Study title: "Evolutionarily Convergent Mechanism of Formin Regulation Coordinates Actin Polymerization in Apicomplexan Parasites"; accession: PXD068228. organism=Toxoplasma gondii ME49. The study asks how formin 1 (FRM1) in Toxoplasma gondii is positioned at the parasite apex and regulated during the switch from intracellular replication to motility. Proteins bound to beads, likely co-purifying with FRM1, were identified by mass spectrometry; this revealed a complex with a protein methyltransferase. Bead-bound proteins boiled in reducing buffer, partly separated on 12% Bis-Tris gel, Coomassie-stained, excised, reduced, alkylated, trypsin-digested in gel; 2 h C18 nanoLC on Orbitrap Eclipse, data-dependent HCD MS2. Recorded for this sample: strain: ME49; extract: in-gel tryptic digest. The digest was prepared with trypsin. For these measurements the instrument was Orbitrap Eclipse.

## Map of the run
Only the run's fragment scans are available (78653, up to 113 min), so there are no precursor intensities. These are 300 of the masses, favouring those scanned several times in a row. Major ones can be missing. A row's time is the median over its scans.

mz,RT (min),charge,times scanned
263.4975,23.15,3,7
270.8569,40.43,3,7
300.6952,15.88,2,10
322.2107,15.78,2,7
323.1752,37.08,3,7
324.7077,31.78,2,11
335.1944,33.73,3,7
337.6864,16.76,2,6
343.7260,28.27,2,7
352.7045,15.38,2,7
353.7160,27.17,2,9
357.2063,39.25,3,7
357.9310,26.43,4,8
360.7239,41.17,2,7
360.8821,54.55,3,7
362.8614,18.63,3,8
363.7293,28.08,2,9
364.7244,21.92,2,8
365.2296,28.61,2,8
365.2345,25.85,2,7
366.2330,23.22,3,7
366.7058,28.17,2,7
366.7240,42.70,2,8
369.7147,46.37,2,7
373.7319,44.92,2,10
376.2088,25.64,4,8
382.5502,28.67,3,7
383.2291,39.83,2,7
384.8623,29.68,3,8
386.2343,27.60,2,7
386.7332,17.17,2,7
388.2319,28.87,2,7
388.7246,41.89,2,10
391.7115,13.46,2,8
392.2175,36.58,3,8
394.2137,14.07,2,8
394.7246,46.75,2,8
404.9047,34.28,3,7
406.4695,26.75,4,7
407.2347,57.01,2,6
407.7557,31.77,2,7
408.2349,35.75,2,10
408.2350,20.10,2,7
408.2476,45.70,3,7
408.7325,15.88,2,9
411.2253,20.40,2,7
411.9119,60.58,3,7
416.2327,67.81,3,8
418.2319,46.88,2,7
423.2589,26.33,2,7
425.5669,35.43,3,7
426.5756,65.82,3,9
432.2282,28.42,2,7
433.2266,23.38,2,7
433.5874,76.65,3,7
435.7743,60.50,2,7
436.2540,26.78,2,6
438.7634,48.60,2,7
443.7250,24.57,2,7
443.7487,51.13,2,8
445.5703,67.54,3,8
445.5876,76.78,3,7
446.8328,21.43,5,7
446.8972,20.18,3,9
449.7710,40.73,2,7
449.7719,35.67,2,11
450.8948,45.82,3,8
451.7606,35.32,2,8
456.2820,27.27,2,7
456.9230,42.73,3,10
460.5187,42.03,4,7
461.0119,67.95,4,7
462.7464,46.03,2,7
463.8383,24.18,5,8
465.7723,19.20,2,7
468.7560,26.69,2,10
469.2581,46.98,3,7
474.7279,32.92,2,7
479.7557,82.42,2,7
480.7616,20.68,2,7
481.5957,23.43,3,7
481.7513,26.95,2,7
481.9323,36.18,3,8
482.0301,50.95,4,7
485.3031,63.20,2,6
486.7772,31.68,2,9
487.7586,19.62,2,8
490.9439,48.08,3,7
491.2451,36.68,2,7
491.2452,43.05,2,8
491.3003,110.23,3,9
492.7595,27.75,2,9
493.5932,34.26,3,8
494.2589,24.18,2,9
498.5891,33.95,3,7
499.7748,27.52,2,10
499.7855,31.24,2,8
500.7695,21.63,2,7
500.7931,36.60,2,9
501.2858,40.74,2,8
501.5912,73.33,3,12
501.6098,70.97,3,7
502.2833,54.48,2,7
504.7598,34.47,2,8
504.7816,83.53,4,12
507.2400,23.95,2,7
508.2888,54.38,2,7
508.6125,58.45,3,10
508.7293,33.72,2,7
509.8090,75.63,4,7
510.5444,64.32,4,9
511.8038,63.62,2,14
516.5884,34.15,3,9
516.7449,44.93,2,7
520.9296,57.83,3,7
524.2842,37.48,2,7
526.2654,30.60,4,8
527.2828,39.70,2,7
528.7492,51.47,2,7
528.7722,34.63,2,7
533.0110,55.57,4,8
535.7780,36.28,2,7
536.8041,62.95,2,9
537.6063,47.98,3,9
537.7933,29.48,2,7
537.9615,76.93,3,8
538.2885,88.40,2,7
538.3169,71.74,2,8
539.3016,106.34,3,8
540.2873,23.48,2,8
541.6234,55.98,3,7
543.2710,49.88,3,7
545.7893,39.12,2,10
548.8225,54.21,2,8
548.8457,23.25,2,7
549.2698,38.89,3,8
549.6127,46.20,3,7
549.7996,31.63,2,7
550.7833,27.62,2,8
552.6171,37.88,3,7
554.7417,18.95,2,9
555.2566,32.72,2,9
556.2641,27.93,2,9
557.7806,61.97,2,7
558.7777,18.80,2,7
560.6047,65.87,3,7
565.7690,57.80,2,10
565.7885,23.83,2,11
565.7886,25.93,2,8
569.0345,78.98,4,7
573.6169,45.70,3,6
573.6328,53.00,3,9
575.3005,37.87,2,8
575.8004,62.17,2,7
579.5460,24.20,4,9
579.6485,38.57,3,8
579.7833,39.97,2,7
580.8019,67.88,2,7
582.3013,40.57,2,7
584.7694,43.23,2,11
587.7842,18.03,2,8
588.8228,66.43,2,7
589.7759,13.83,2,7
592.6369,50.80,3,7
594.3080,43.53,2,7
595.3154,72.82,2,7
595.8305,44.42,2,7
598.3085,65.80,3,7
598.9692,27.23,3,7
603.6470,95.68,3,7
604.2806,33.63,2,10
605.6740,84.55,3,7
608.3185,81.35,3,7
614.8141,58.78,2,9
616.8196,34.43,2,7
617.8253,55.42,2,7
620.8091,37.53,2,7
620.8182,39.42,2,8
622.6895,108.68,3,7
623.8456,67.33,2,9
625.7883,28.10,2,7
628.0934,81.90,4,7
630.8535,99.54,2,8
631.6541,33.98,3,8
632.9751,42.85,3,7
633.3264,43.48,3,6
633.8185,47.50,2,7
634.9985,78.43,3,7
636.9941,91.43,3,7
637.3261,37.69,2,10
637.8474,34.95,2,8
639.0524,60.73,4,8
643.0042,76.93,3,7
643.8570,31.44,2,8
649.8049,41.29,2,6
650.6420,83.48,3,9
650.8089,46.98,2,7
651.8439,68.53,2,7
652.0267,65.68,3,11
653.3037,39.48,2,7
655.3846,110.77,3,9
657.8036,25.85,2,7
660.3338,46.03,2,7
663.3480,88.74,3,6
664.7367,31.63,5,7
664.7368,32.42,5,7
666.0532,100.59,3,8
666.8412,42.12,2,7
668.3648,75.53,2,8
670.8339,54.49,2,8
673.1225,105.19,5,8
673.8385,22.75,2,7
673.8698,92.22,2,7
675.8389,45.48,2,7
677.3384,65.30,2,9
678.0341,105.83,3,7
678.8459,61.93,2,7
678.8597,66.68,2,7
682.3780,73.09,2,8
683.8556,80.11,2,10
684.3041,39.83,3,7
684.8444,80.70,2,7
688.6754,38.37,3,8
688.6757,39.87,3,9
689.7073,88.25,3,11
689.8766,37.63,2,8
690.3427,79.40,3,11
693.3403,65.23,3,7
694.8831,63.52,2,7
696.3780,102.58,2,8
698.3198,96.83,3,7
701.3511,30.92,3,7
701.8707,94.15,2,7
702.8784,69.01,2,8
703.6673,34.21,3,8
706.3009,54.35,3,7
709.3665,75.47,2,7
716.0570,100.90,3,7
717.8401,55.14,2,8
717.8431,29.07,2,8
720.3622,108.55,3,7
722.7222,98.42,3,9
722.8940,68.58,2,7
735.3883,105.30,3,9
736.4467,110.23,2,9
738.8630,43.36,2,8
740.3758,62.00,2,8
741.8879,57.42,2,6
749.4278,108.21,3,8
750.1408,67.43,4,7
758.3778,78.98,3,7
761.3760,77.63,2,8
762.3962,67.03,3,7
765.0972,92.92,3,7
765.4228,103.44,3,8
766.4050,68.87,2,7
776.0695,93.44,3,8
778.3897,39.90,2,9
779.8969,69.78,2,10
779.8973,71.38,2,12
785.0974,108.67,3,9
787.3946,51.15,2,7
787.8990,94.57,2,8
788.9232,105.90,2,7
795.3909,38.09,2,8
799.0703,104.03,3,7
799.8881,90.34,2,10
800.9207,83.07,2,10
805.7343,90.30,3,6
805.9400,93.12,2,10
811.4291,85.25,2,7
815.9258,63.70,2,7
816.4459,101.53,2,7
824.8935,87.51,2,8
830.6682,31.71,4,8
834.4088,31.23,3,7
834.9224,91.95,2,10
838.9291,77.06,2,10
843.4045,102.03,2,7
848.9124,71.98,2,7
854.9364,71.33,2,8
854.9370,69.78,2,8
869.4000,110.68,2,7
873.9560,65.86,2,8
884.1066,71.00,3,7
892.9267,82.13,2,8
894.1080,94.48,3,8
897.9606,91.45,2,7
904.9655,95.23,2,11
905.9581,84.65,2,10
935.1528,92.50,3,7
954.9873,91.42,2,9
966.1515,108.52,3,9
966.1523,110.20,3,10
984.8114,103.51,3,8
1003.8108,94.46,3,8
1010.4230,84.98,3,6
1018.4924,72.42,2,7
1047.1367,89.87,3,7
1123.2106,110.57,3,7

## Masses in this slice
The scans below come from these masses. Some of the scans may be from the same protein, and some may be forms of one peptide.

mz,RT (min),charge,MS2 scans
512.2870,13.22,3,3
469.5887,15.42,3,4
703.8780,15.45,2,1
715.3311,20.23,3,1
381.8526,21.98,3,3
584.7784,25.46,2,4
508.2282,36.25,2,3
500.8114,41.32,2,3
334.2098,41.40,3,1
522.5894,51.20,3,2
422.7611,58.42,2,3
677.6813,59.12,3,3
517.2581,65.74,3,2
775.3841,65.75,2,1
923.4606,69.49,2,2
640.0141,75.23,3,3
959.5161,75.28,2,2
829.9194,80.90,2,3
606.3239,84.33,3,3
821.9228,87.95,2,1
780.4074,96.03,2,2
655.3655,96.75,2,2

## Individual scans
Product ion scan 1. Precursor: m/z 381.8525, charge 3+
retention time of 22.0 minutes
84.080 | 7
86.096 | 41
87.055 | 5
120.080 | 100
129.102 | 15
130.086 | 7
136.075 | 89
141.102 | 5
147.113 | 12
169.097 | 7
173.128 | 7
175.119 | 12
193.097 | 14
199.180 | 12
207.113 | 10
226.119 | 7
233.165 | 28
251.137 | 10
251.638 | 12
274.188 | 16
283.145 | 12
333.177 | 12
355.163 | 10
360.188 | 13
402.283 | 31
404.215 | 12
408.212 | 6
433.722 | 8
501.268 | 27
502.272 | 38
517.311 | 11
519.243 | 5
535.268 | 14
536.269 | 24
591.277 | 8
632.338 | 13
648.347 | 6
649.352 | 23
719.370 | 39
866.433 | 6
Potential peptides:
  GGYFSDDVRK (confidence 99%)
Labelled peaks: imm(F) = 120.080 | imm(Y) = 136.075 | y6 = 719.370 | y3 = 402.283 | y1-H2O = 129.102 | y6++ = 360.188 | y5 = 632.338 | y1 = 147.113 | y4 = 517.311 | y7++ = 433.722 | imm(K-NH3) = 84.080 | y1-NH3 = 130.086 | y7 = 866.433 | a2 = 87.055

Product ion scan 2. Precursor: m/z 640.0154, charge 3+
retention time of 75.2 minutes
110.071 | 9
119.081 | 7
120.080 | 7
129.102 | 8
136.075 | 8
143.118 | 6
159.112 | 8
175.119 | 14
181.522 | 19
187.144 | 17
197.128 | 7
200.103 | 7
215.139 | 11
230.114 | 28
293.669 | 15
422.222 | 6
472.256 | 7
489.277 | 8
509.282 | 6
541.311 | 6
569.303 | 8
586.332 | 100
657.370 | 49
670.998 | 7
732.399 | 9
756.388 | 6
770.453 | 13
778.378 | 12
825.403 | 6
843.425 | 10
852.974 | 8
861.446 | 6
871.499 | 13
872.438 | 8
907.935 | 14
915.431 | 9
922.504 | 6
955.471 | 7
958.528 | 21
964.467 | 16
Potential peptides:
  TQLGSLSSSVSTLAPGASVR (confidence 90%)
Labelled peaks: y6 = 586.332 | y7 = 657.370 | b2 = 230.114 | y10 = 958.528 | internal TL-CO = 187.144 | y6++ = 293.669 | y1 = 175.119 | y8 = 770.453 | y9 = 871.499 | internal TL = 215.139 | b9-H2O = 843.425 | y6-NH3 = 569.303 | y5 = 489.277 | y5-NH3 = 472.256 | internal TL-H2O = 197.128 | b8-H2O = 756.388

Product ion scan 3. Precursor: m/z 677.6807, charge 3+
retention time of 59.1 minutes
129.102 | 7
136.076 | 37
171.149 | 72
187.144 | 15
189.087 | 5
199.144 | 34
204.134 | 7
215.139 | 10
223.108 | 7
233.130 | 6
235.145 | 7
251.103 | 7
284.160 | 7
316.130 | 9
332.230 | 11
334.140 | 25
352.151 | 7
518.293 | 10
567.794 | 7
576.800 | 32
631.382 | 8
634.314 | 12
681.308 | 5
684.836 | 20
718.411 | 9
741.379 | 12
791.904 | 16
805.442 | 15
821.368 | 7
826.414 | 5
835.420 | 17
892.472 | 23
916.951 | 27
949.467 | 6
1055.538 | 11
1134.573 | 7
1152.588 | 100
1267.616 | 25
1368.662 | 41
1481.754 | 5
Potential peptides:
  VVYSTITDPYSSSLADKGK (confidence 99%)
Labelled peaks: y11 = 1152.588 | a2 = 171.149 | y13 = 1368.662 | imm(Y) = 136.076 | b2 = 199.144 | y11++ = 576.800 | y17++ = 916.951 | y12 = 1267.616 | internal YST-H2O = 334.140 | y9 = 892.472 | y13++ = 684.836 | y16++ = 835.420 | y15++ = 791.904 | y8 = 805.442 | internal TI-CO = 187.144 | y14++ = 741.379 | y12++ = 634.314 | y3 = 332.230 | y10 = 1055.538 | internal TI = 215.139 | y5 = 518.293 | y7 = 718.411 | y6 = 631.382 | internal YS-CO = 223.108 | y11-H2O = 1134.573 | y11-H2O++ = 567.794 | y1-H2O = 129.102 | internal YST = 352.151 | y2 = 204.134 | internal YS = 251.103 | y14 = 1481.754 | y16-H2O++ = 826.414 | internal ST = 189.087

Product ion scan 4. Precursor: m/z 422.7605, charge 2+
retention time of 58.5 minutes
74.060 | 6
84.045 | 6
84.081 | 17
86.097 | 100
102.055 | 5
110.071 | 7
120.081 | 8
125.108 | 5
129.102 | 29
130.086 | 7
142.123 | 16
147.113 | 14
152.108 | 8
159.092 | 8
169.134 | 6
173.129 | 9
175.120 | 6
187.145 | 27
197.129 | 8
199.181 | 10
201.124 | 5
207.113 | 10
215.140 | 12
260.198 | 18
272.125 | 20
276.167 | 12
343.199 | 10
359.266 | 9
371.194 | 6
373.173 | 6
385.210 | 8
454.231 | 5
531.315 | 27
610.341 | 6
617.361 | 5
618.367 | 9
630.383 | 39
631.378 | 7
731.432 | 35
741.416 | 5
Potential peptides:
  LTVGDVLK (confidence 99%)
Labelled peaks: imm(L/I) = 86.097 | y6 = 630.383 | y7 = 731.432 | y1-H2O = 129.102 | a2 = 187.145 | y5 = 531.315 | internal VGD = 272.125 | y2 = 260.198 | imm(K-NH3) = 84.081 | y1 = 147.113 | b2 = 215.140 | y3 = 359.266 | internal TV-CO = 173.129 | b2-H2O = 197.129 | internal GDVL = 385.210 | y1-NH3 = 130.086 | imm(T) = 74.060 | internal TVGD = 373.173 | internal VGDV = 371.194 | internal TV = 201.124

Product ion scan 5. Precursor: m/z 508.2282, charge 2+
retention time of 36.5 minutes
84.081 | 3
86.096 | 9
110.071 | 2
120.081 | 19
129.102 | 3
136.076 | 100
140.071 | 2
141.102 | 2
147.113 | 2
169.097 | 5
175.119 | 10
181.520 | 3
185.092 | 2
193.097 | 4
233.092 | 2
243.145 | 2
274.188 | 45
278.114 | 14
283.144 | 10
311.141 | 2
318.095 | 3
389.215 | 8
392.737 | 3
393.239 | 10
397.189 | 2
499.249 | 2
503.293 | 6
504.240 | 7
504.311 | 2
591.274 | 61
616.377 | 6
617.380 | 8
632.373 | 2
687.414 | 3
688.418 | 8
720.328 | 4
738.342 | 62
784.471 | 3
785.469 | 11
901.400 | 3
Relative to scan 1, the neutral mass is about 128.09 Da lighter. Shifted by that mass: that scan's y3 to 274.188 (y2 here), y4 to 389.215 (y3 here), y5 to 504.240 (y4 here), y6 to 591.274 (y5 here), y7 to 738.342 (y6 here).
Potential peptides:
  GGYFSDDVR (confidence 99%)
Labelled peaks: imm(Y) = 136.076 | y6 = 738.342 | y5 = 591.274 | y2 = 274.188 | imm(F) = 120.081 | b3 = 278.114 | y1 = 175.119 | internal YF-CO = 283.144 | y3 = 389.215 | y4 = 504.240 | y6-H2O = 720.328 | y7 = 901.400 | internal SDD = 318.095 | internal YF = 311.141

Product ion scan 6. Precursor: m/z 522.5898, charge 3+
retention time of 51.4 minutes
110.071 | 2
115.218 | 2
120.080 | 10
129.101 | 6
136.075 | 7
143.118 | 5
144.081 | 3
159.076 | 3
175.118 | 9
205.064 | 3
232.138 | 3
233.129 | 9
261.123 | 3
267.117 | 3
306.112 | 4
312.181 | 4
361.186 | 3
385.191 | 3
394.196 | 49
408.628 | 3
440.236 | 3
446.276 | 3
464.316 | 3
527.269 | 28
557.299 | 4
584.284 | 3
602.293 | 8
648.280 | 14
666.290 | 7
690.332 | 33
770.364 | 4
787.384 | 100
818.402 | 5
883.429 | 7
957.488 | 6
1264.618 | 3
Potential peptides:
  TGM(ox)FGVGIPYSQHR (confidence 99%)
Labelled peaks: y6 = 787.384 | y6++ = 394.196 | y5 = 690.332 | y4 = 527.269 | b7-H2O = 648.280 | imm(F) = 120.080 | internal PY-CO = 233.129 | y1 = 175.118 | b7-CH4SO = 602.293 | b7 = 666.290 | imm(Y) = 136.075 | y8 = 957.488 | b3 = 306.112 | y6-NH3 = 770.364 | y2 = 312.181 | y10++ = 557.299 | internal FGVG = 361.186 | internal PY = 261.123 | internal GM(ox) = 205.064 | y3 = 440.236 | b2 = 159.076 | y6-H2O++ = 385.191 | imm(H) = 110.071

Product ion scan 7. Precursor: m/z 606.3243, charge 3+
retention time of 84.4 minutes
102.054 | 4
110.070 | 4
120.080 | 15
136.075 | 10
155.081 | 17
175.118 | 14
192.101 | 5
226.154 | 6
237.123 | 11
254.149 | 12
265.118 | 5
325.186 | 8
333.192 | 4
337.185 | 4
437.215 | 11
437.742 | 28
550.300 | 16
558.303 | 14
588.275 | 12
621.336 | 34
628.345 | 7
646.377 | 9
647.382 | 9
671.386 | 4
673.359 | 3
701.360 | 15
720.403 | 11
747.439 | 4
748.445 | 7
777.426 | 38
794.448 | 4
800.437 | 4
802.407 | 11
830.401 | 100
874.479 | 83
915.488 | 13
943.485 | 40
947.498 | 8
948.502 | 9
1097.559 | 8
Potential peptides:
  TRENSLELPGVAIFDR (confidence 99%)
Labelled peaks: b7 = 830.401 | y8 = 874.479 | b8 = 943.485 | y7 = 777.426 | y5 = 621.336 | y8++ = 437.742 | internal PG = 155.081 | y4 = 550.300 | b6 = 701.360 | imm(F) = 120.080 | y1 = 175.118 | a8 = 915.488 | internal PGV = 254.149 | b5 = 588.275 | a7 = 802.407 | y6 = 720.403 | y3 = 437.215 | internal PGVA = 325.186 | b10 = 1097.559 | imm(E) = 102.054 | a6 = 673.359

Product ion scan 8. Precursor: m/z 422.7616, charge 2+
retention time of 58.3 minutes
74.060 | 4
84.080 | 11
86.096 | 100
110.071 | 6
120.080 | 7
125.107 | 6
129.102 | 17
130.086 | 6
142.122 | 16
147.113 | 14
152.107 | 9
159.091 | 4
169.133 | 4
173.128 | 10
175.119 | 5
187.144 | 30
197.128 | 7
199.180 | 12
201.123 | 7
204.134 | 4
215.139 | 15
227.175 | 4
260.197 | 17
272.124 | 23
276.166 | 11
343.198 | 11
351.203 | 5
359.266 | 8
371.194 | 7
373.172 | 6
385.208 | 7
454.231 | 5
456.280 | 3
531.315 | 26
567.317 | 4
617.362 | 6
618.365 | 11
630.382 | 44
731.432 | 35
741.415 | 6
Same precursor as scan 4 and at about the same time. Shared peaks include scan 4's b2, y1, y2, y3, y5, y6 and y7.
Potential peptides:
  LTVGDVLK (confidence 99%)
Labelled peaks: imm(L/I) = 86.096 | y6 = 630.382 | y7 = 731.432 | a2 = 187.144 | y5 = 531.315 | internal VGD = 272.124 | y2 = 260.197 | y1-H2O = 129.102 | b2 = 215.139 | y1 = 147.113 | imm(K-NH3) = 84.080 | internal TV-CO = 173.128 | y3 = 359.266 | internal GDVL = 385.208 | b2-H2O = 197.128 | internal VGDV = 371.194 | internal TV = 201.123 | internal TVGD = 373.172 | y1-NH3 = 130.086 | imm(T) = 74.060 | b6-H2O = 567.317 | y4-H2O = 456.280

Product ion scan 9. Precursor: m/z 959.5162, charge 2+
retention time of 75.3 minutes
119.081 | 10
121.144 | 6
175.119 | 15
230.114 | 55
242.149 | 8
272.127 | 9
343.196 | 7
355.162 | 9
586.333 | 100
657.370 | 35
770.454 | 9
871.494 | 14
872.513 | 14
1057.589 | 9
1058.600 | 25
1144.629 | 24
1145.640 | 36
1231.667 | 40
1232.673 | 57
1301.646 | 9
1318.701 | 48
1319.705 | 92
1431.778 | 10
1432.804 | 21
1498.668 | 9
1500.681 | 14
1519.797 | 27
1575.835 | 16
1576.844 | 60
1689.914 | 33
Same neutral mass as scan 2, in a different charge state and at about the same time. The peaks in common include scan 2's b2, y1, y6, y7, y8 and y9.
Potential peptides:
  TQLGSLSSSVSTLAPGASVR (confidence 99%)
Labelled peaks: y6 = 586.333 | y13 13C = 1232.673 | b2 = 230.114 | y14 = 1318.701 | y13 = 1231.667 | y7 = 657.370 | y12 = 1144.629 | y17 = 1575.835 | y1 = 175.119 | y9 = 871.494 | y15 = 1431.778 | y11 = 1057.589 | y8 = 770.454 | internal QL = 242.149 | b3 = 343.196

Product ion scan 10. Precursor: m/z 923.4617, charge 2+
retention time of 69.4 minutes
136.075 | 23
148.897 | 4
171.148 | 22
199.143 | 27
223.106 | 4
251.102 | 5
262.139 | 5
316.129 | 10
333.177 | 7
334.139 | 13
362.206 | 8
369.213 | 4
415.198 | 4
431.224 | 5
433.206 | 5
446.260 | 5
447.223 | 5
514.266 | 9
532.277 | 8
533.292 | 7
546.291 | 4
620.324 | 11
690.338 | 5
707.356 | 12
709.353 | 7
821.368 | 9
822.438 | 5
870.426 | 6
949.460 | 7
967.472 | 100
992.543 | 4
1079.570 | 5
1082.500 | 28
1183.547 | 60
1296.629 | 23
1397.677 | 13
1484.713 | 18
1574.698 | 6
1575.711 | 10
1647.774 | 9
Against scan 3, the neutral mass is about 185.11 Da lighter. The peaks in common include that scan's b2. Shifted by that mass: that scan's y5 to 333.177 (y3 here), y6 to 446.260 (y4 here), y7 to 533.292 (y5 here), y8 to 620.324 (y6 here), y9 to 707.356 (y7 here).
Potential peptides:
  VVYSTITDPYSSSLADK (confidence 99%)
Labelled peaks: y9 = 967.472 | y11 = 1183.547 | y10 = 1082.500 | b2 = 199.143 | imm(Y) = 136.075 | y12 = 1296.629 | a2 = 171.148 | y14 = 1484.713 | y13 = 1397.677 | y7 = 707.356 | y6 = 620.324 | y15 = 1647.774 | b3 = 362.206 | b5-H2O = 532.277 | y9-H2O = 949.460 | y5 = 533.292 | y3 = 333.177 | y8 = 870.426 | internal YS = 251.102 | y2 = 262.139 | y4 = 446.260 | b4-H2O = 431.224 | internal YS-CO = 223.106

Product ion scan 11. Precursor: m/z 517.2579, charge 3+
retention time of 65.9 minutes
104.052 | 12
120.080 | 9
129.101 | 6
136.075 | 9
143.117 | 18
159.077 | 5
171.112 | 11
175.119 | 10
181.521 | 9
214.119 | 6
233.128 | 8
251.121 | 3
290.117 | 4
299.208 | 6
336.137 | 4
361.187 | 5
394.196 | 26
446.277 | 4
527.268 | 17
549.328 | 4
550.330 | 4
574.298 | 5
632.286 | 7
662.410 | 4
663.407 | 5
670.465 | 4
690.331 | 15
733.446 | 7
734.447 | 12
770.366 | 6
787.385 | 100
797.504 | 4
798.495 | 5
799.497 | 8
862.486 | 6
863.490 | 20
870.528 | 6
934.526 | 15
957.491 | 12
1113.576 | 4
Compared with scan 6, the neutral mass is about 16.00 Da lighter. Recurring here: that scan's b2, y1, y4, y5, y6, y6++ and y8. Moved by the same mass: that scan's b3 to 290.117.
Potential peptides:
  TGMFGVGIPYSQHR (confidence 99%)
Labelled peaks: y6 = 787.385 | y6++ = 394.196 | internal GI-CO = 143.117 | y4 = 527.268 | y5 = 690.331 | imm(M) = 104.052 | y8 = 957.491 | internal GI = 171.112 | y1 = 175.119 | imm(Y) = 136.075 | imm(F) = 120.080 | b7-H2O = 632.286 | internal GVG = 214.119 | internal FGVG = 361.187 | b2 = 159.077 | internal GMF = 336.137 | b3 = 290.117 | y10 = 1113.576

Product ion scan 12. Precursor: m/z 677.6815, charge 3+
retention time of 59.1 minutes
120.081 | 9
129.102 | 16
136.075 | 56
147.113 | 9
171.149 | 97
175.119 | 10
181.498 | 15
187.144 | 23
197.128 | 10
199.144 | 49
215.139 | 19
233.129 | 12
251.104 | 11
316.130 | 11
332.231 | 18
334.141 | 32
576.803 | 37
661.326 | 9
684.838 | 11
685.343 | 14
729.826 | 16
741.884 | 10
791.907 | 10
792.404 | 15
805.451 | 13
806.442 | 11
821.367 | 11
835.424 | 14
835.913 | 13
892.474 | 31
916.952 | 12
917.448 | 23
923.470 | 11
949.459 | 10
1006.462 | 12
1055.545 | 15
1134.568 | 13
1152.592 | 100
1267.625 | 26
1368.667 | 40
Same precursor as scan 3 and at about the same time. Shared peaks include scan 3's y11, y11++, y12, y13, y13++, y15++, y16++ and y17++.
Potential peptides:
  VVYSTITDPYSSSLADKGK (confidence 99%)
Labelled peaks: y11 = 1152.592 | a2 = 171.149 | imm(Y) = 136.075 | b2 = 199.144 | y13 = 1368.667 | y11++ = 576.803 | y9 = 892.474 | y12 = 1267.625 | internal TI-CO = 187.144 | y17++ 13C = 917.448 | internal TI = 215.139 | y3 = 332.231 | y1-H2O = 129.102 | y15++ 13C = 792.404 | y10 = 1055.545 | y13++ 13C = 685.343 | y16++ = 835.424 | y11-H2O = 1134.568 | y8 = 805.451 | y17++ = 916.952 | internal YS = 251.104 | y13++ = 684.838 | y15++ = 791.907 | internal TI-H2O = 197.128 | y1 = 147.113

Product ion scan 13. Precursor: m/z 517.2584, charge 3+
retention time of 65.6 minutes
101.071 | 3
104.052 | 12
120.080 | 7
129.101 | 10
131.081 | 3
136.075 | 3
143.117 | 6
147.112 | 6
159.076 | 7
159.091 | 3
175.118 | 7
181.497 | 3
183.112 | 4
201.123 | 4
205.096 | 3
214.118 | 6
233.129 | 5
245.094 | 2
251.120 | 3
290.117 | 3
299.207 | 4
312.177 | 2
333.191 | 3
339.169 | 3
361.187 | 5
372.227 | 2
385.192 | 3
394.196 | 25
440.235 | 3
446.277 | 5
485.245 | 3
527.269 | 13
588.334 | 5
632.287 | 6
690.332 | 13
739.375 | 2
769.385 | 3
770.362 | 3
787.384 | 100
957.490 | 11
The same precursor as scan 11 and at about the same time. The peaks in common include that scan's b2, b3, y1, y4, y5, y6, y6++ and y8.
Potential peptides:
  TGMFGVGIPYSQHR (confidence 99%)
Labelled peaks: y6 = 787.384 | y6++ = 394.196 | y5 = 690.332 | y4 = 527.269 | imm(M) = 104.052 | y8 = 957.490 | imm(F) = 120.080 | y1 = 175.118 | b2 = 159.076 | b7-H2O = 632.287 | internal GVG = 214.118 | internal FGVG = 361.187 | y6-NH3 = 770.362 | b3 = 290.117 | internal FG = 205.096 | imm(Y) = 136.075 | y3 = 440.235 | y6-H2O++ = 385.192 | a2 = 131.081 | imm(Q) = 101.071 | y2 = 312.177

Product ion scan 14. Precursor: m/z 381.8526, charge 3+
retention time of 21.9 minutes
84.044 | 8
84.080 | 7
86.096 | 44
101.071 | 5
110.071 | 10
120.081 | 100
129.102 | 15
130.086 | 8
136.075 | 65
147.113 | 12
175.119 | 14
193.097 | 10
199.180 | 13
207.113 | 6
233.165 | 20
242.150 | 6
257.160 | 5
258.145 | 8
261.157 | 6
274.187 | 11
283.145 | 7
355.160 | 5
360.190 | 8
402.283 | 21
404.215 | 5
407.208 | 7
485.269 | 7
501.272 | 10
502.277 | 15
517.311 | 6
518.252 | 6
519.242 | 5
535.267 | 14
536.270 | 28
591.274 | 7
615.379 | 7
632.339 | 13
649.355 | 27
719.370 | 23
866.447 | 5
Same precursor as scan 1 and at about the same time. The peaks in common include that scan's y1, y3, y4, y5, y6, y6++ and y7.
Potential peptides:
  GGYFSDDVRK (confidence 99%)
Labelled peaks: imm(F) = 120.081 | imm(Y) = 136.075 | y6 = 719.370 | y3 = 402.283 | y1-H2O = 129.102 | y5 = 632.339 | y1 = 147.113 | y1-NH3 = 130.086 | y6++ = 360.190 | imm(K-NH3) = 84.080 | y4 = 517.311 | y7 = 866.447

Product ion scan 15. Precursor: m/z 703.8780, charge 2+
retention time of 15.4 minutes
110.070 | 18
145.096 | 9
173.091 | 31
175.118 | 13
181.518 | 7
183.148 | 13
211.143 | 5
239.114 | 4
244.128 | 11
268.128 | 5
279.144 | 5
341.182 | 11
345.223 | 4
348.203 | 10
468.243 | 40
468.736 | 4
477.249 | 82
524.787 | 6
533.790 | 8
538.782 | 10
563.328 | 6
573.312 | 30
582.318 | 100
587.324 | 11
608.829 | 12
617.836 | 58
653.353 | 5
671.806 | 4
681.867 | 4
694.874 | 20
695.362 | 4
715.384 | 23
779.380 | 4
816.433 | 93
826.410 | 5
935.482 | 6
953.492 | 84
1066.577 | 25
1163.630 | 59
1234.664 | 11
Potential peptides:
  TAAPIHTQNQAVR (confidence 99%)
Labelled peaks: y10++ = 582.318 | y7 = 816.433 | y8 = 953.492 | y8++ = 477.249 | y10 = 1163.630 | y11++ = 617.836 | y8-H2O++ = 468.243 | b2 = 173.091 | b6-H2O = 573.312 | y9 = 1066.577 | y6 = 715.384 | prec-H2O++ = 694.874 | imm(H) = 110.070 | y1 = 175.118 | internal PI-CO = 183.148 | y11-H2O++ = 608.829 | y5 = 587.324 | b3 = 244.128 | y11 = 1234.664 | b4 = 341.182 | internal PIH = 348.203 | a2 = 145.096 | y9++ = 533.790 | y8-H2O = 935.482 | y9-H2O++ = 524.787 | internal PI = 211.143 | y12++ = 653.353 | prec-NH3++ = 695.362 | y3 = 345.223 | internal HT = 239.114 | y8-NH3++ = 468.736

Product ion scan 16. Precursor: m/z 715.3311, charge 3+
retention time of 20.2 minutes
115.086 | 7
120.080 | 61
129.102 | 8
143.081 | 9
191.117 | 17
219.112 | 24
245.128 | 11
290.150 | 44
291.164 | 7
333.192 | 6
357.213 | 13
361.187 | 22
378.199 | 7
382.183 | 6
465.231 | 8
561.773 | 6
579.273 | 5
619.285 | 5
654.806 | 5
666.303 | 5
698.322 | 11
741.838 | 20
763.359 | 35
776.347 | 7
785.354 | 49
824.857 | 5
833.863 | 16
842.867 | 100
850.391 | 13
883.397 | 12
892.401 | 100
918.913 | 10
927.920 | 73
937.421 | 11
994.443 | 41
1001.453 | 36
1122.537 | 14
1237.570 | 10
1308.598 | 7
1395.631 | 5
Potential peptides:
  AAFAVDSSSADKGSSPSNSSGSK (confidence 99%)
Labelled peaks: y19++ = 892.401 | y18++ = 842.867 | y20++ = 927.920 | imm(F) = 120.080 | y17++ = 785.354 | b3 = 290.150 | y11 = 994.443 | y21++ = 1001.453 | y8 = 763.359 | internal AF = 219.112 | b4 = 361.187 | y16++ = 741.838 | internal AF-CO = 191.117 | y18-H2O++ = 833.863 | y12 = 1122.537 | y9 = 850.391 | y19-H2O++ = 883.397 | y15++ = 698.322 | y10 = 937.421 | y13 = 1237.570 | b2 = 143.081 | y1-H2O = 129.102 | y5 = 465.231 | y4 = 378.199 | a2 = 115.086 | y17-H2O++ = 776.347 | y3 = 291.164 | y14 = 1308.598 | a4 = 333.192 | y12++ = 561.773 | y8++ = 382.183 | y6 = 579.273 | y7 = 666.303 | y15 = 1395.631 | y14++ = 654.806 | y13++ = 619.285

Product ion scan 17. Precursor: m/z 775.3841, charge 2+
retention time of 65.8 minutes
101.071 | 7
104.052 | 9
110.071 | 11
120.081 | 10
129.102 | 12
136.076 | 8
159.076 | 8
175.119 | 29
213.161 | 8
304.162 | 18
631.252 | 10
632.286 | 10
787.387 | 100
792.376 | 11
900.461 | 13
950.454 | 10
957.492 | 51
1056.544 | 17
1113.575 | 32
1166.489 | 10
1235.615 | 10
Same neutral mass as scan 13, in a different charge state and at about the same time. Recurring here: that scan's b2, y1, y6 and y8.
Potential peptides:
  TGMFGVGIPYSQHR (confidence 99%)
Labelled peaks: y6 = 787.387 | y8 = 957.492 | y10 = 1113.575 | y1 = 175.119 | internal FGV = 304.162 | y9 = 1056.544 | y7 = 900.461 | imm(H) = 110.071 | imm(F) = 120.081 | b7-H2O = 632.286 | imm(M) = 104.052 | imm(Y) = 136.076 | b2 = 159.076 | imm(Q) = 101.071

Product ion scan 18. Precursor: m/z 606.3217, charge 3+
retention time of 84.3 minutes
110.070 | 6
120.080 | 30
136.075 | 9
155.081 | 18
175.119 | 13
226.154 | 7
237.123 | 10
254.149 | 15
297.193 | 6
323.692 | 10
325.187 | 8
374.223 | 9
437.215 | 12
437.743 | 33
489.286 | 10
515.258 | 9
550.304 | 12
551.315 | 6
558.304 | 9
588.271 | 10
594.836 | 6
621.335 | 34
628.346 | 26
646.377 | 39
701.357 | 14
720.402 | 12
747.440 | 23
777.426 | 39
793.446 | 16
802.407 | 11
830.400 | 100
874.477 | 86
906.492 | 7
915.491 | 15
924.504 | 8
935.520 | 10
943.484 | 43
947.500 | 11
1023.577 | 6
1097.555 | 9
The same precursor as scan 7 and at about the same time. The peaks in common include that scan's b10, y1, y3, y5, y6, y7, y8 and y8++.
Potential peptides:
  TRENSLELPGVAIFDR (confidence 99%)
Labelled peaks: b7 = 830.400 | y8 = 874.477 | b8 = 943.484 | y7 = 777.426 | y5 = 621.335 | y8++ = 437.743 | imm(F) = 120.080 | internal PG = 155.081 | internal PGV = 254.149 | a8 = 915.491 | b6 = 701.357 | y1 = 175.119 | y3 = 437.215 | y6 = 720.402 | a7 = 802.407 | b5 = 588.271 | b10 = 1097.555 | internal PGVA = 325.187
Likely interfering peptide: TYLHLPPTVFPSTLTK/3 at m/z 605.67, with b4 = 515.258 | b5 = 628.346 | y6 = 646.377 | y7 = 793.446

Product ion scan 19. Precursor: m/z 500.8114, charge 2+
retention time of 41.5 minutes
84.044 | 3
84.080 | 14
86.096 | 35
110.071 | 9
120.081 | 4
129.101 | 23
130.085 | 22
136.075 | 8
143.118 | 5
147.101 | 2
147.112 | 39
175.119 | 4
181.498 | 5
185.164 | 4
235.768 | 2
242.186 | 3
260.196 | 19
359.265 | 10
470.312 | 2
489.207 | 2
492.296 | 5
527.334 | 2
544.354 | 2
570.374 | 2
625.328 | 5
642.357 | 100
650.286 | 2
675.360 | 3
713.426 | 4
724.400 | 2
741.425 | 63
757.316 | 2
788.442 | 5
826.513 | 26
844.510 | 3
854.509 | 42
Relative to scan 8, the neutral mass is about 156.10 Da heavier. Shared peaks include scan 8's y1, y2 and y3.
Potential peptides:
  RLTVGDVLK (confidence 99%)
Labelled peaks: b6 = 642.357 | b7 = 741.425 | b8 = 854.509 | y1 = 147.112 | imm(L/I) = 86.096 | a8 = 826.513 | y1-H2O = 129.101 | y1-NH3 = 130.085 | y2 = 260.196 | imm(K-NH3) = 84.080 | y3 = 359.265 | prec-NH3++ = 492.296 | b6-NH3 = 625.328 | y7-H2O = 713.426 | y2-H2O = 242.186 | y8 = 844.510 | b5 = 527.334 | b7-NH3 = 724.400 | b4 = 470.312

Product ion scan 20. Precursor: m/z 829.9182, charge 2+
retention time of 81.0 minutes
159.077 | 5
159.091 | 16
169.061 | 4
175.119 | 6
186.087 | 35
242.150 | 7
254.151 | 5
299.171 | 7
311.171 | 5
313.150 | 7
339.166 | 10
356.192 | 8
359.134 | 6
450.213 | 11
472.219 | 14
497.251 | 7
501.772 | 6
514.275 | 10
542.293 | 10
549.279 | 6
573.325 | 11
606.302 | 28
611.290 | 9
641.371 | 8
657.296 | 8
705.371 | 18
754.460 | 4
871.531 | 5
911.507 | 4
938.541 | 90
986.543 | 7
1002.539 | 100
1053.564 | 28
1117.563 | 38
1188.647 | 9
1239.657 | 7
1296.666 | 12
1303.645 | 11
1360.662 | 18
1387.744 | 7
Potential peptides:
  ANLGWDPSLVGVGM(ox)AR (confidence 99%)
Labelled peaks: y10 = 1002.539 | y10-CH4SO = 938.541 | y11 = 1117.563 | b2 = 186.087 | y11-CH4SO = 1053.564 | y6 = 606.302 | y13 = 1360.662 | y7 = 705.371 | imm(W) = 159.091 | internal LGWD = 472.219 | y13-CH4SO = 1296.666 | y4 = 450.213 | y12 = 1303.645 | b4-NH3 = 339.166 | b6 = 657.296 | y7-CH4SO = 641.371 | b4 = 356.192 | b3 = 299.171 | y5 = 549.279 | internal GWD = 359.134 | y10++ = 501.772 | y1 = 175.119 | y8-CH4SO = 754.460 | b2-NH3 = 169.061

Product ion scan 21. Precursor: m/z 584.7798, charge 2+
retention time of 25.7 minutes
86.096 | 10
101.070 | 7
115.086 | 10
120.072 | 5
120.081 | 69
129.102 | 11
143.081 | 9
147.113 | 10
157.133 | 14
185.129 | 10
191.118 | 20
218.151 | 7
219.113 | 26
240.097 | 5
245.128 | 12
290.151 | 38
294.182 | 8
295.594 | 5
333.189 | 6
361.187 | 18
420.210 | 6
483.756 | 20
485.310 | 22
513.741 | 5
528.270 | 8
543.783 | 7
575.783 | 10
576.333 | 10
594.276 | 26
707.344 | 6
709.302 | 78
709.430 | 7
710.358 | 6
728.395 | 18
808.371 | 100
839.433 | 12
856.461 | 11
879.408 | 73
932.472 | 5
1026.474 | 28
Compared with scan 16, the neutral mass is about 975.43 Da lighter. Recurring here: that scan's b2, b3 and b4. Shifted by that mass, divided by the ion's charge: scan 16's y12 to 147.113 (y1 here), y15 to 420.210 (y4 here), y21++ to 513.741 (y10++ here).
Potential peptides:
  AAFAVDSSSADK (confidence 99%)
Labelled peaks: y8 = 808.371 | y7 = 709.302 | y9 = 879.408 | imm(F) = 120.081 | b3 = 290.151 | y10 = 1026.474 | y6 = 594.276 | internal AF = 219.113 | internal AF-CO = 191.118 | b4 = 361.187 | y1-H2O = 129.102 | a2 = 115.086 | y1 = 147.113 | b2 = 143.081 | y4 = 420.210 | y10++ = 513.741

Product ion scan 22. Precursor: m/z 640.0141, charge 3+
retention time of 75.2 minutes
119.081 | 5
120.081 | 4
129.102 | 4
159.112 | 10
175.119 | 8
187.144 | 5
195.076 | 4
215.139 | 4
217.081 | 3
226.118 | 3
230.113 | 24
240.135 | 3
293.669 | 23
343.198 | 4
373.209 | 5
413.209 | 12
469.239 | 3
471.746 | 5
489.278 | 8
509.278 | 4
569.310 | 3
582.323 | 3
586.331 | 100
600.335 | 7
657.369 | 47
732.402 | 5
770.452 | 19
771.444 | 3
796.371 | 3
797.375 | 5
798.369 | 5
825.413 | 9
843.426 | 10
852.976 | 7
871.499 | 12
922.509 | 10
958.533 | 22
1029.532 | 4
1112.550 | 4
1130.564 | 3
Same neutral mass as scan 9, at another charge and at about the same time. Shared peaks include scan 9's b2, b3, y1, y6, y7, y8 and y9.
Potential peptides:
  TQLGSLSSSVSTLAPGASVR (confidence 99%)
Labelled peaks: y6 = 586.331 | y7 = 657.369 | b2 = 230.113 | y6++ = 293.669 | y10 = 958.533 | y8 = 770.452 | y9 = 871.499 | b9-H2O = 843.426 | y5 = 489.278 | y1 = 175.119 | b6 = 600.335 | internal STLA = 373.209 | internal TL-CO = 187.144 | b3 = 343.198 | internal TL = 215.139 | internal APG = 226.118 | b6-H2O = 582.323 | b12-H2O = 1130.564 | b5-H2O = 469.239 | y6-NH3 = 569.310

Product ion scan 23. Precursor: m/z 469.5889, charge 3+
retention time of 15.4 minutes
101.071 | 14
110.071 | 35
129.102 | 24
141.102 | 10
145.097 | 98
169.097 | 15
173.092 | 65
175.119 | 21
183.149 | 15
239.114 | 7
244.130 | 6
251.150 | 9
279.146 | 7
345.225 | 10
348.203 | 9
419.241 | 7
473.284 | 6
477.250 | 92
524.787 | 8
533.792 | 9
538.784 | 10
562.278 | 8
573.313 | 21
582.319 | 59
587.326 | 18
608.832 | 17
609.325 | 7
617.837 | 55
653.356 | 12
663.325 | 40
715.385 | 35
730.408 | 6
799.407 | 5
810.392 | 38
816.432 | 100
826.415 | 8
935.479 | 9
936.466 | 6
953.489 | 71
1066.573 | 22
Same neutral mass as scan 15, at another charge and at about the same time. Shared peaks include that scan's y7, y8, y8++, y9, y9++, y10++, y11++ and y12++.
Potential peptides:
  TAAPIHTQNQAVR (confidence 99%)
Labelled peaks: y7 = 816.432 | a2 = 145.097 | y8++ = 477.250 | y8 = 953.489 | b2 = 173.092 | y10++ = 582.319 | y11++ = 617.837 | y6 = 715.385 | imm(H) = 110.071 | y9 = 1066.573 | y1 = 175.119 | b6-H2O = 573.313 | y5 = 587.326 | y11-H2O++ = 608.832 | internal AP = 169.097 | imm(Q) = 101.071 | y12++ = 653.356 | internal AP-CO = 141.102 | y3 = 345.225 | y9++ = 533.792 | internal IH = 251.150 | y8-H2O = 935.479 | internal PIH = 348.203 | y9-H2O++ = 524.787 | y11-NH3++ = 609.325 | internal APIH = 419.241 | internal HT = 239.114 | y4 = 473.284 | b3 = 244.130 | y8-NH3 = 936.466 | y7-NH3 = 799.407

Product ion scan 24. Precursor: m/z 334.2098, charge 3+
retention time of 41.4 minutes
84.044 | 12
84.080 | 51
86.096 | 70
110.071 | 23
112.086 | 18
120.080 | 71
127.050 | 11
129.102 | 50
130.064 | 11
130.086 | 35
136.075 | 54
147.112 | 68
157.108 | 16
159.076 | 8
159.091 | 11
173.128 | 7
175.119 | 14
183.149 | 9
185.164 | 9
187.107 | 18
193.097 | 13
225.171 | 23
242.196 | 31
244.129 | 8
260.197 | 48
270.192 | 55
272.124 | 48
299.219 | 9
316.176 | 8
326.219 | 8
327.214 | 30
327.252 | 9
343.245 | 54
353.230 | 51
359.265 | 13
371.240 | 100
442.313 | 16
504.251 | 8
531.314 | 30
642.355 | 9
Same neutral mass as scan 19, in a different charge state and at about the same time. The peaks in common include scan 19's b6, y1, y2 and y3.
Potential peptides:
  RLTVGDVLK (confidence 99%)
Labelled peaks: b3 = 371.240 | imm(L/I) = 86.096 | y1 = 147.112 | b2 = 270.192 | a3 = 343.245 | imm(K-NH3) = 84.080 | b3-H2O = 353.230 | y1-H2O = 129.102 | internal VGD = 272.124 | y2 = 260.197 | y1-NH3 = 130.086 | a2 = 242.196 | y5 = 531.314 | imm(R-NH3) = 112.086 | y3 = 359.265 | b6 = 642.355

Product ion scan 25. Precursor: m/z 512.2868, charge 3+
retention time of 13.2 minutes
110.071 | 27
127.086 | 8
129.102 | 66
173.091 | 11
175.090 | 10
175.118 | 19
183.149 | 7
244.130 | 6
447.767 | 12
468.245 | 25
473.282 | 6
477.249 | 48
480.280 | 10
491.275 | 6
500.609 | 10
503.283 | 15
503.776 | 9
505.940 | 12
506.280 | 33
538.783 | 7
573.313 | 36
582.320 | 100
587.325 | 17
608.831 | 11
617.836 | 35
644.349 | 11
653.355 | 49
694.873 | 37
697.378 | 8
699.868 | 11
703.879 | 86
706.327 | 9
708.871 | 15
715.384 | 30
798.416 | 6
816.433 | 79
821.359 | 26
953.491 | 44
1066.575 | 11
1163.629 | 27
Compared with scan 23, the neutral mass is about 128.09 Da heavier. Recurring here: scan 23's y6, y7, y8, y8++, y9, y10++, y11++ and y12++.
Potential peptides:
  KTAAPIHTQNQAVR (confidence 99%)
Labelled peaks: y10++ = 582.320 | y13++ = 703.879 | y7 = 816.433 | y12++ = 653.355 | y8++ = 477.249 | y8 = 953.491 | y13-H2O++ = 694.873 | y10-H2O++ = 573.313 | y11++ = 617.836 | prec-H2O+++ = 506.280 | y6 = 715.384 | imm(H) = 110.071 | y10 = 1163.629 | y8-H2O++ = 468.245 | y1 = 175.118 | y5 = 587.325 | internal TA = 173.091 | y11-H2O++ = 608.831 | y12-H2O++ = 644.349 | y9 = 1066.575 | internal TAA = 244.130 | y4 = 473.282 | y7-H2O = 798.416

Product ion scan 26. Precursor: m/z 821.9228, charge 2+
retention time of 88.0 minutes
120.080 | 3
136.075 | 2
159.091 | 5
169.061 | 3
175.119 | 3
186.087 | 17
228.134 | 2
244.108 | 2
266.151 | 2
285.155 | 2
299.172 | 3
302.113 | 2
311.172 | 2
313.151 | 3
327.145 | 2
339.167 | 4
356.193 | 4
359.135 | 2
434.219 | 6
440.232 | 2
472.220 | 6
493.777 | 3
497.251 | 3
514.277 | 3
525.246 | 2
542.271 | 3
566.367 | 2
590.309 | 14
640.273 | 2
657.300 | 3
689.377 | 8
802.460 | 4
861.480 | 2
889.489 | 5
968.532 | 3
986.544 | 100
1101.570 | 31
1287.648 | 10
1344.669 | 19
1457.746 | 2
Against scan 20, this peptide measures about 15.99 Da lighter. The peaks in common include that scan's b2, b3, b4, b6 and y1. Shifted by that mass, divided by the ion's charge: scan 20's y4 to 434.219, y6 to 590.309, y7 to 689.377, y10 to 986.544, y10++ to 493.777.
Potential peptides:
  ANLGWDPSLVGVGMAR (confidence 99%)
Labelled peaks: y10 = 986.544 | y11 = 1101.570 | y13 = 1344.669 | b2 = 186.087 | y6 = 590.309 | y12 = 1287.648 | y7 = 689.377 | y4 = 434.219 | internal LGWD = 472.220 | imm(W) = 159.091 | y9 = 889.489 | b4 = 356.193 | y8 = 802.460 | b4-NH3 = 339.167 | y1 = 175.119 | y10++ = 493.777 | b3 = 299.172 | b5 = 542.271 | b6 = 657.300 | b2-NH3 = 169.061 | a5 = 514.277 | y10-H2O = 968.532 | y14 = 1457.746 | internal GWD = 359.135 | internal WD = 302.113 | b6-NH3 = 640.273 | internal GW = 244.108 | b5-NH3 = 525.246 | internal NL = 228.134 | internal NLG = 285.155

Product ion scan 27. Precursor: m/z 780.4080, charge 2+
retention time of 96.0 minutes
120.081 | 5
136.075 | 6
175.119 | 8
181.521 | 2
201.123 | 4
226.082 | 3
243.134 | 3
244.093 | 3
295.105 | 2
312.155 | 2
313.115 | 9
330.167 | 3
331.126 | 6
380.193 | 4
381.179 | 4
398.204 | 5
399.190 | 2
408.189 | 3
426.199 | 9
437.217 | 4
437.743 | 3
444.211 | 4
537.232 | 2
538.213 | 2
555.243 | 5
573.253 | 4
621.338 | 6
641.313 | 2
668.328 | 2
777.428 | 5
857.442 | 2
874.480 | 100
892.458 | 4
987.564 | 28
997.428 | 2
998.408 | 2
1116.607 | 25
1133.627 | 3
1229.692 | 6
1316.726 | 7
Against scan 18, this peptide measures about 257.14 Da lighter. Shared peaks include scan 18's y1, y3, y5, y7, y8 and y8++. Shifted by that mass: scan 18's b5 to 331.126 (b3 here), b6 to 444.211 (b4 here), b7 to 573.253 (b5 here).
Potential peptides:
  ENSLELPGVAIFDR (confidence 99%)
Labelled peaks: y8 = 874.480 | y9 = 987.564 | y10 = 1116.607 | b4-H2O = 426.199 | b3-H2O = 313.115 | y1 = 175.119 | y12 = 1316.726 | y11 = 1229.692 | y5 = 621.338 | b3 = 331.126 | imm(F) = 120.081 | y7 = 777.428 | b5-H2O = 555.243 | y3 = 437.217 | b5 = 573.253 | internal SL = 201.123 | b4 = 444.211 | b2-H2O = 226.082 | b2 = 244.093 | internal LE = 243.134 | y8++ = 437.743 | internal SLE = 330.167 | b6-H2O = 668.328 | internal SLE-H2O = 312.155

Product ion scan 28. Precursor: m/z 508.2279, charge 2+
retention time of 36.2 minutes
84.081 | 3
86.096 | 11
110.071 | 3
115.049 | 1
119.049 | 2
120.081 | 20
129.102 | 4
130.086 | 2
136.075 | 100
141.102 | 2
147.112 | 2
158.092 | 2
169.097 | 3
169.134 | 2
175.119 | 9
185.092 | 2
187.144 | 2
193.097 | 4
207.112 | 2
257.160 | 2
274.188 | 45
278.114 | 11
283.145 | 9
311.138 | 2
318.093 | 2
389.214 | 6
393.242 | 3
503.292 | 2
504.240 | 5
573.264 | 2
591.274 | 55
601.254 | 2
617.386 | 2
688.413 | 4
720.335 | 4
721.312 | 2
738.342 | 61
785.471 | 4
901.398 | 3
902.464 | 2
Same precursor as scan 5 and at about the same time. Recurring here: that scan's b3, y1, y2, y3, y4, y5, y6 and y7.
Potential peptides:
  GGYFSDDVR (confidence 99%)
Labelled peaks: imm(Y) = 136.075 | y6 = 738.342 | y5 = 591.274 | y2 = 274.188 | imm(F) = 120.081 | b3 = 278.114 | internal YF-CO = 283.145 | y1 = 175.119 | y3 = 389.214 | y4 = 504.240 | y6-H2O = 720.335 | y7 = 901.398 | y6-NH3 = 721.312 | y1-NH3 = 158.092 | y2-NH3 = 257.160 | internal SDD = 318.093 | internal YF = 311.138 | y5-H2O = 573.264 | b2 = 115.049

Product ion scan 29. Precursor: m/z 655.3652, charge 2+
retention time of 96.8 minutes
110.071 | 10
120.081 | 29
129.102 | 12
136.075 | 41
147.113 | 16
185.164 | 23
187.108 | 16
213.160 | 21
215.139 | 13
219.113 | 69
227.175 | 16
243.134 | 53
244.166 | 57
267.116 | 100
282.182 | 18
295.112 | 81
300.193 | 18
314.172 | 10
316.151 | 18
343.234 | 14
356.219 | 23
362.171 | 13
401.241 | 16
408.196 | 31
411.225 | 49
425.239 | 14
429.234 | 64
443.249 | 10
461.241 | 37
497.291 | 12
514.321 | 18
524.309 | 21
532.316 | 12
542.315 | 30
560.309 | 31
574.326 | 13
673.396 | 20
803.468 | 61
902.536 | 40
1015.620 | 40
Potential peptides:
  YMLVFVDVVPK (confidence 99%)
Labelled peaks: a2 = 267.116 | b2 = 295.112 | y7 = 803.468 | y2 = 244.166 | internal DVVP = 411.225 | imm(Y) = 136.075 | y9 = 1015.620 | y8 = 902.536 | internal VFVD = 461.241 | b3 = 408.196 | imm(F) = 120.081 | internal LV-CO = 185.164 | internal LV = 213.160 | y1 = 147.113 | y3 = 343.234 | internal FVD = 362.171 | y1-H2O = 129.102 | internal VDV = 314.172

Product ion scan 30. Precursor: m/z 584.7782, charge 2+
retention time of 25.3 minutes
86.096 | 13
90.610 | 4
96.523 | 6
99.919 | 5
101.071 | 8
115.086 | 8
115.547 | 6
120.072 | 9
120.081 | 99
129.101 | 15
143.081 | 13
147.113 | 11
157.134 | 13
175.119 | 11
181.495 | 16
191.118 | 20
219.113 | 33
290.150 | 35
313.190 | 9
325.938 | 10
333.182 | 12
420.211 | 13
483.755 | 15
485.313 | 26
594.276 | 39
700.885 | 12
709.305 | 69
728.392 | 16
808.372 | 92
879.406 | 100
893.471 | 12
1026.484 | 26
Same precursor as scan 21 and at about the same time. The peaks in common include that scan's b3, y1, y4, y6, y7, y8, y9 and y10.
Potential peptides:
  AAFAVDSSSADK (confidence 99%)
Labelled peaks: y9 = 879.406 | imm(F) = 120.081 | y8 = 808.372 | y7 = 709.305 | y6 = 594.276 | b3 = 290.150 | internal AF = 219.113 | y10 = 1026.484 | internal AF-CO = 191.118 | y1-H2O = 129.101 | y4 = 420.211 | b2 = 143.081 | y3 = 333.182 | y1 = 147.113 | a2 = 115.086

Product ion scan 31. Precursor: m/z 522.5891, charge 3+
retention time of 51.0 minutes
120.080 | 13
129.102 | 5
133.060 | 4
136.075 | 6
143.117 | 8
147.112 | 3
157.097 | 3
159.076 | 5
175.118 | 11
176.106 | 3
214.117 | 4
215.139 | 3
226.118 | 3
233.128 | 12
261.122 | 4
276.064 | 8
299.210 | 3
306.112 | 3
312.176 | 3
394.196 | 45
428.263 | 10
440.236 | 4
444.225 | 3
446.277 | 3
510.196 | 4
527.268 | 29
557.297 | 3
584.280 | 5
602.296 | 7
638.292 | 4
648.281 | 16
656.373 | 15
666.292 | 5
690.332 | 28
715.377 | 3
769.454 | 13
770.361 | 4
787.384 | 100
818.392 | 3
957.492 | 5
Same precursor as scan 6 and at about the same time. Shared peaks include scan 6's y2, y3, y4, y5, y6, y6++, y8 and y10++.
Potential peptides:
  TGM(ox)FGVGIPYSQHR (confidence 99%)
Labelled peaks: y6 = 787.384 | y6++ = 394.196 | y4 = 527.268 | y5 = 690.332 | b7-H2O = 648.281 | imm(F) = 120.080 | internal PY-CO = 233.128 | y1 = 175.118 | b7-CH4SO = 602.296 | imm(Y) = 136.075 | b7 = 666.292 | y8 = 957.492 | internal GV-CO = 129.102 | b2 = 159.076 | b5 = 510.196 | y3 = 440.236 | internal GVG = 214.117 | internal PY = 261.122 | y6-NH3 = 770.361 | a7 = 638.292 | b3 = 306.112 | internal GV = 157.097 | b8-CH4SO = 715.377 | y2 = 312.176 | y10++ = 557.297

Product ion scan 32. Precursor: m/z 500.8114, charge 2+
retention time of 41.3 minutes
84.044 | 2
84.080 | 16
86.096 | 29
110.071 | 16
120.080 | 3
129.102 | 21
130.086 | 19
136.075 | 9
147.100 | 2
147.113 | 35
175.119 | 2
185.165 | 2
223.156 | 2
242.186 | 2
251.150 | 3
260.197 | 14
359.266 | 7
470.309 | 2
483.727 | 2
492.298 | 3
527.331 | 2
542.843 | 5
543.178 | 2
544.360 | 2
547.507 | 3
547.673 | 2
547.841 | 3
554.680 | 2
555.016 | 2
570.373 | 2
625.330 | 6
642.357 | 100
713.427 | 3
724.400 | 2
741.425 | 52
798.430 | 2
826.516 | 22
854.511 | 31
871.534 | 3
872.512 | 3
Same precursor as scan 19 and at about the same time. Shared peaks include that scan's b4, b5, b6, b7, b8, y1, y2 and y3.
Potential peptides:
  RLTVGDVLK (confidence 99%)
Labelled peaks: b6 = 642.357 | b7 = 741.425 | y1 = 147.113 | b8 = 854.511 | imm(L/I) = 86.096 | a8 = 826.516 | y1-H2O = 129.102 | y1-NH3 = 130.086 | imm(K-NH3) = 84.080 | y2 = 260.197 | y3 = 359.266 | b6-NH3 = 625.330 | a7 = 713.427 | prec-NH3++ = 492.298 | y2-H2O = 242.186 | b4 = 470.309 | b7-NH3 = 724.400 | b5 = 527.331

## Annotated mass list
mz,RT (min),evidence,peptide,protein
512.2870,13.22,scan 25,KTAAPIHTQNQAVR,Transmembrane protein (S8F2E2)
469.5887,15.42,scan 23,TAAPIHTQNQAVR,Transmembrane protein (S8F2E2)
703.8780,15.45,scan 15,TAAPIHTQNQAVR,Transmembrane protein (S8F2E2)
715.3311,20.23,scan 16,AAFAVDSSSADKGSSPSNSSGSK,Transmembrane protein (S8F2E2)
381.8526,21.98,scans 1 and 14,GGYFSDDVRK,Transmembrane protein (S8F2E2)
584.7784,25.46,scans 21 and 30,AAFAVDSSSADK,Transmembrane protein (S8F2E2)
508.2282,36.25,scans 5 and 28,GGYFSDDVR,Transmembrane protein (S8F2E2)
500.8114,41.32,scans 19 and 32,RLTVGDVLK,Transmembrane protein (S8F2E2)
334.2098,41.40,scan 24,RLTVGDVLK,Transmembrane protein (S8F2E2)
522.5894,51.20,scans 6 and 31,TGM(ox)FGVGIPYSQHR,Transmembrane protein (S8F2E2)
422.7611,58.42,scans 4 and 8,LTVGDVLK,Transmembrane protein (S8F2E2)
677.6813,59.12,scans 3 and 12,VVYSTITDPYSSSLADKGK,Transmembrane protein (S8F2E2)
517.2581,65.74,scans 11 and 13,TGMFGVGIPYSQHR,Transmembrane protein (S8F2E2)
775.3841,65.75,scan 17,TGMFGVGIPYSQHR,Transmembrane protein (S8F2E2)
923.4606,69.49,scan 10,VVYSTITDPYSSSLADK,Transmembrane protein (S8F2E2)
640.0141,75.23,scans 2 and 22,TQLGSLSSSVSTLAPGASVR,Transmembrane protein (S8F2E2)
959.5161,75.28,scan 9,TQLGSLSSSVSTLAPGASVR,Transmembrane protein (S8F2E2)
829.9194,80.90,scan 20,ANLGWDPSLVGVGM(ox)AR,Transmembrane protein (S8F2E2)
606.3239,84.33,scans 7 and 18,TRENSLELPGVAIFDR,Transmembrane protein (S8F2E2)
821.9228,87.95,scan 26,ANLGWDPSLVGVGMAR,Transmembrane protein (S8F2E2)
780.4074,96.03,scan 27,ENSLELPGVAIFDR,Transmembrane protein (S8F2E2)
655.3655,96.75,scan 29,YMLVFVDVVPK,Transmembrane protein (S8F2E2)

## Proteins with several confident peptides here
- Scans 1, 2, 3, 4, 5, 6, 7, 8, 9, 10, 11, 12, 13, 14, 15, 16, 17, 18, 19, 20, 21, 22, 23, 24, 25, 26, 27, 28, 29, 30, 31 and 32: 16 peptides of Transmembrane protein (TGME49_233220, S8F2E2). These scans cover residues 860-882, 948-982, 1041-1063, 1087-1102, 1111-1135, 1195-1214 and 1224-1233 of its 1476 residues.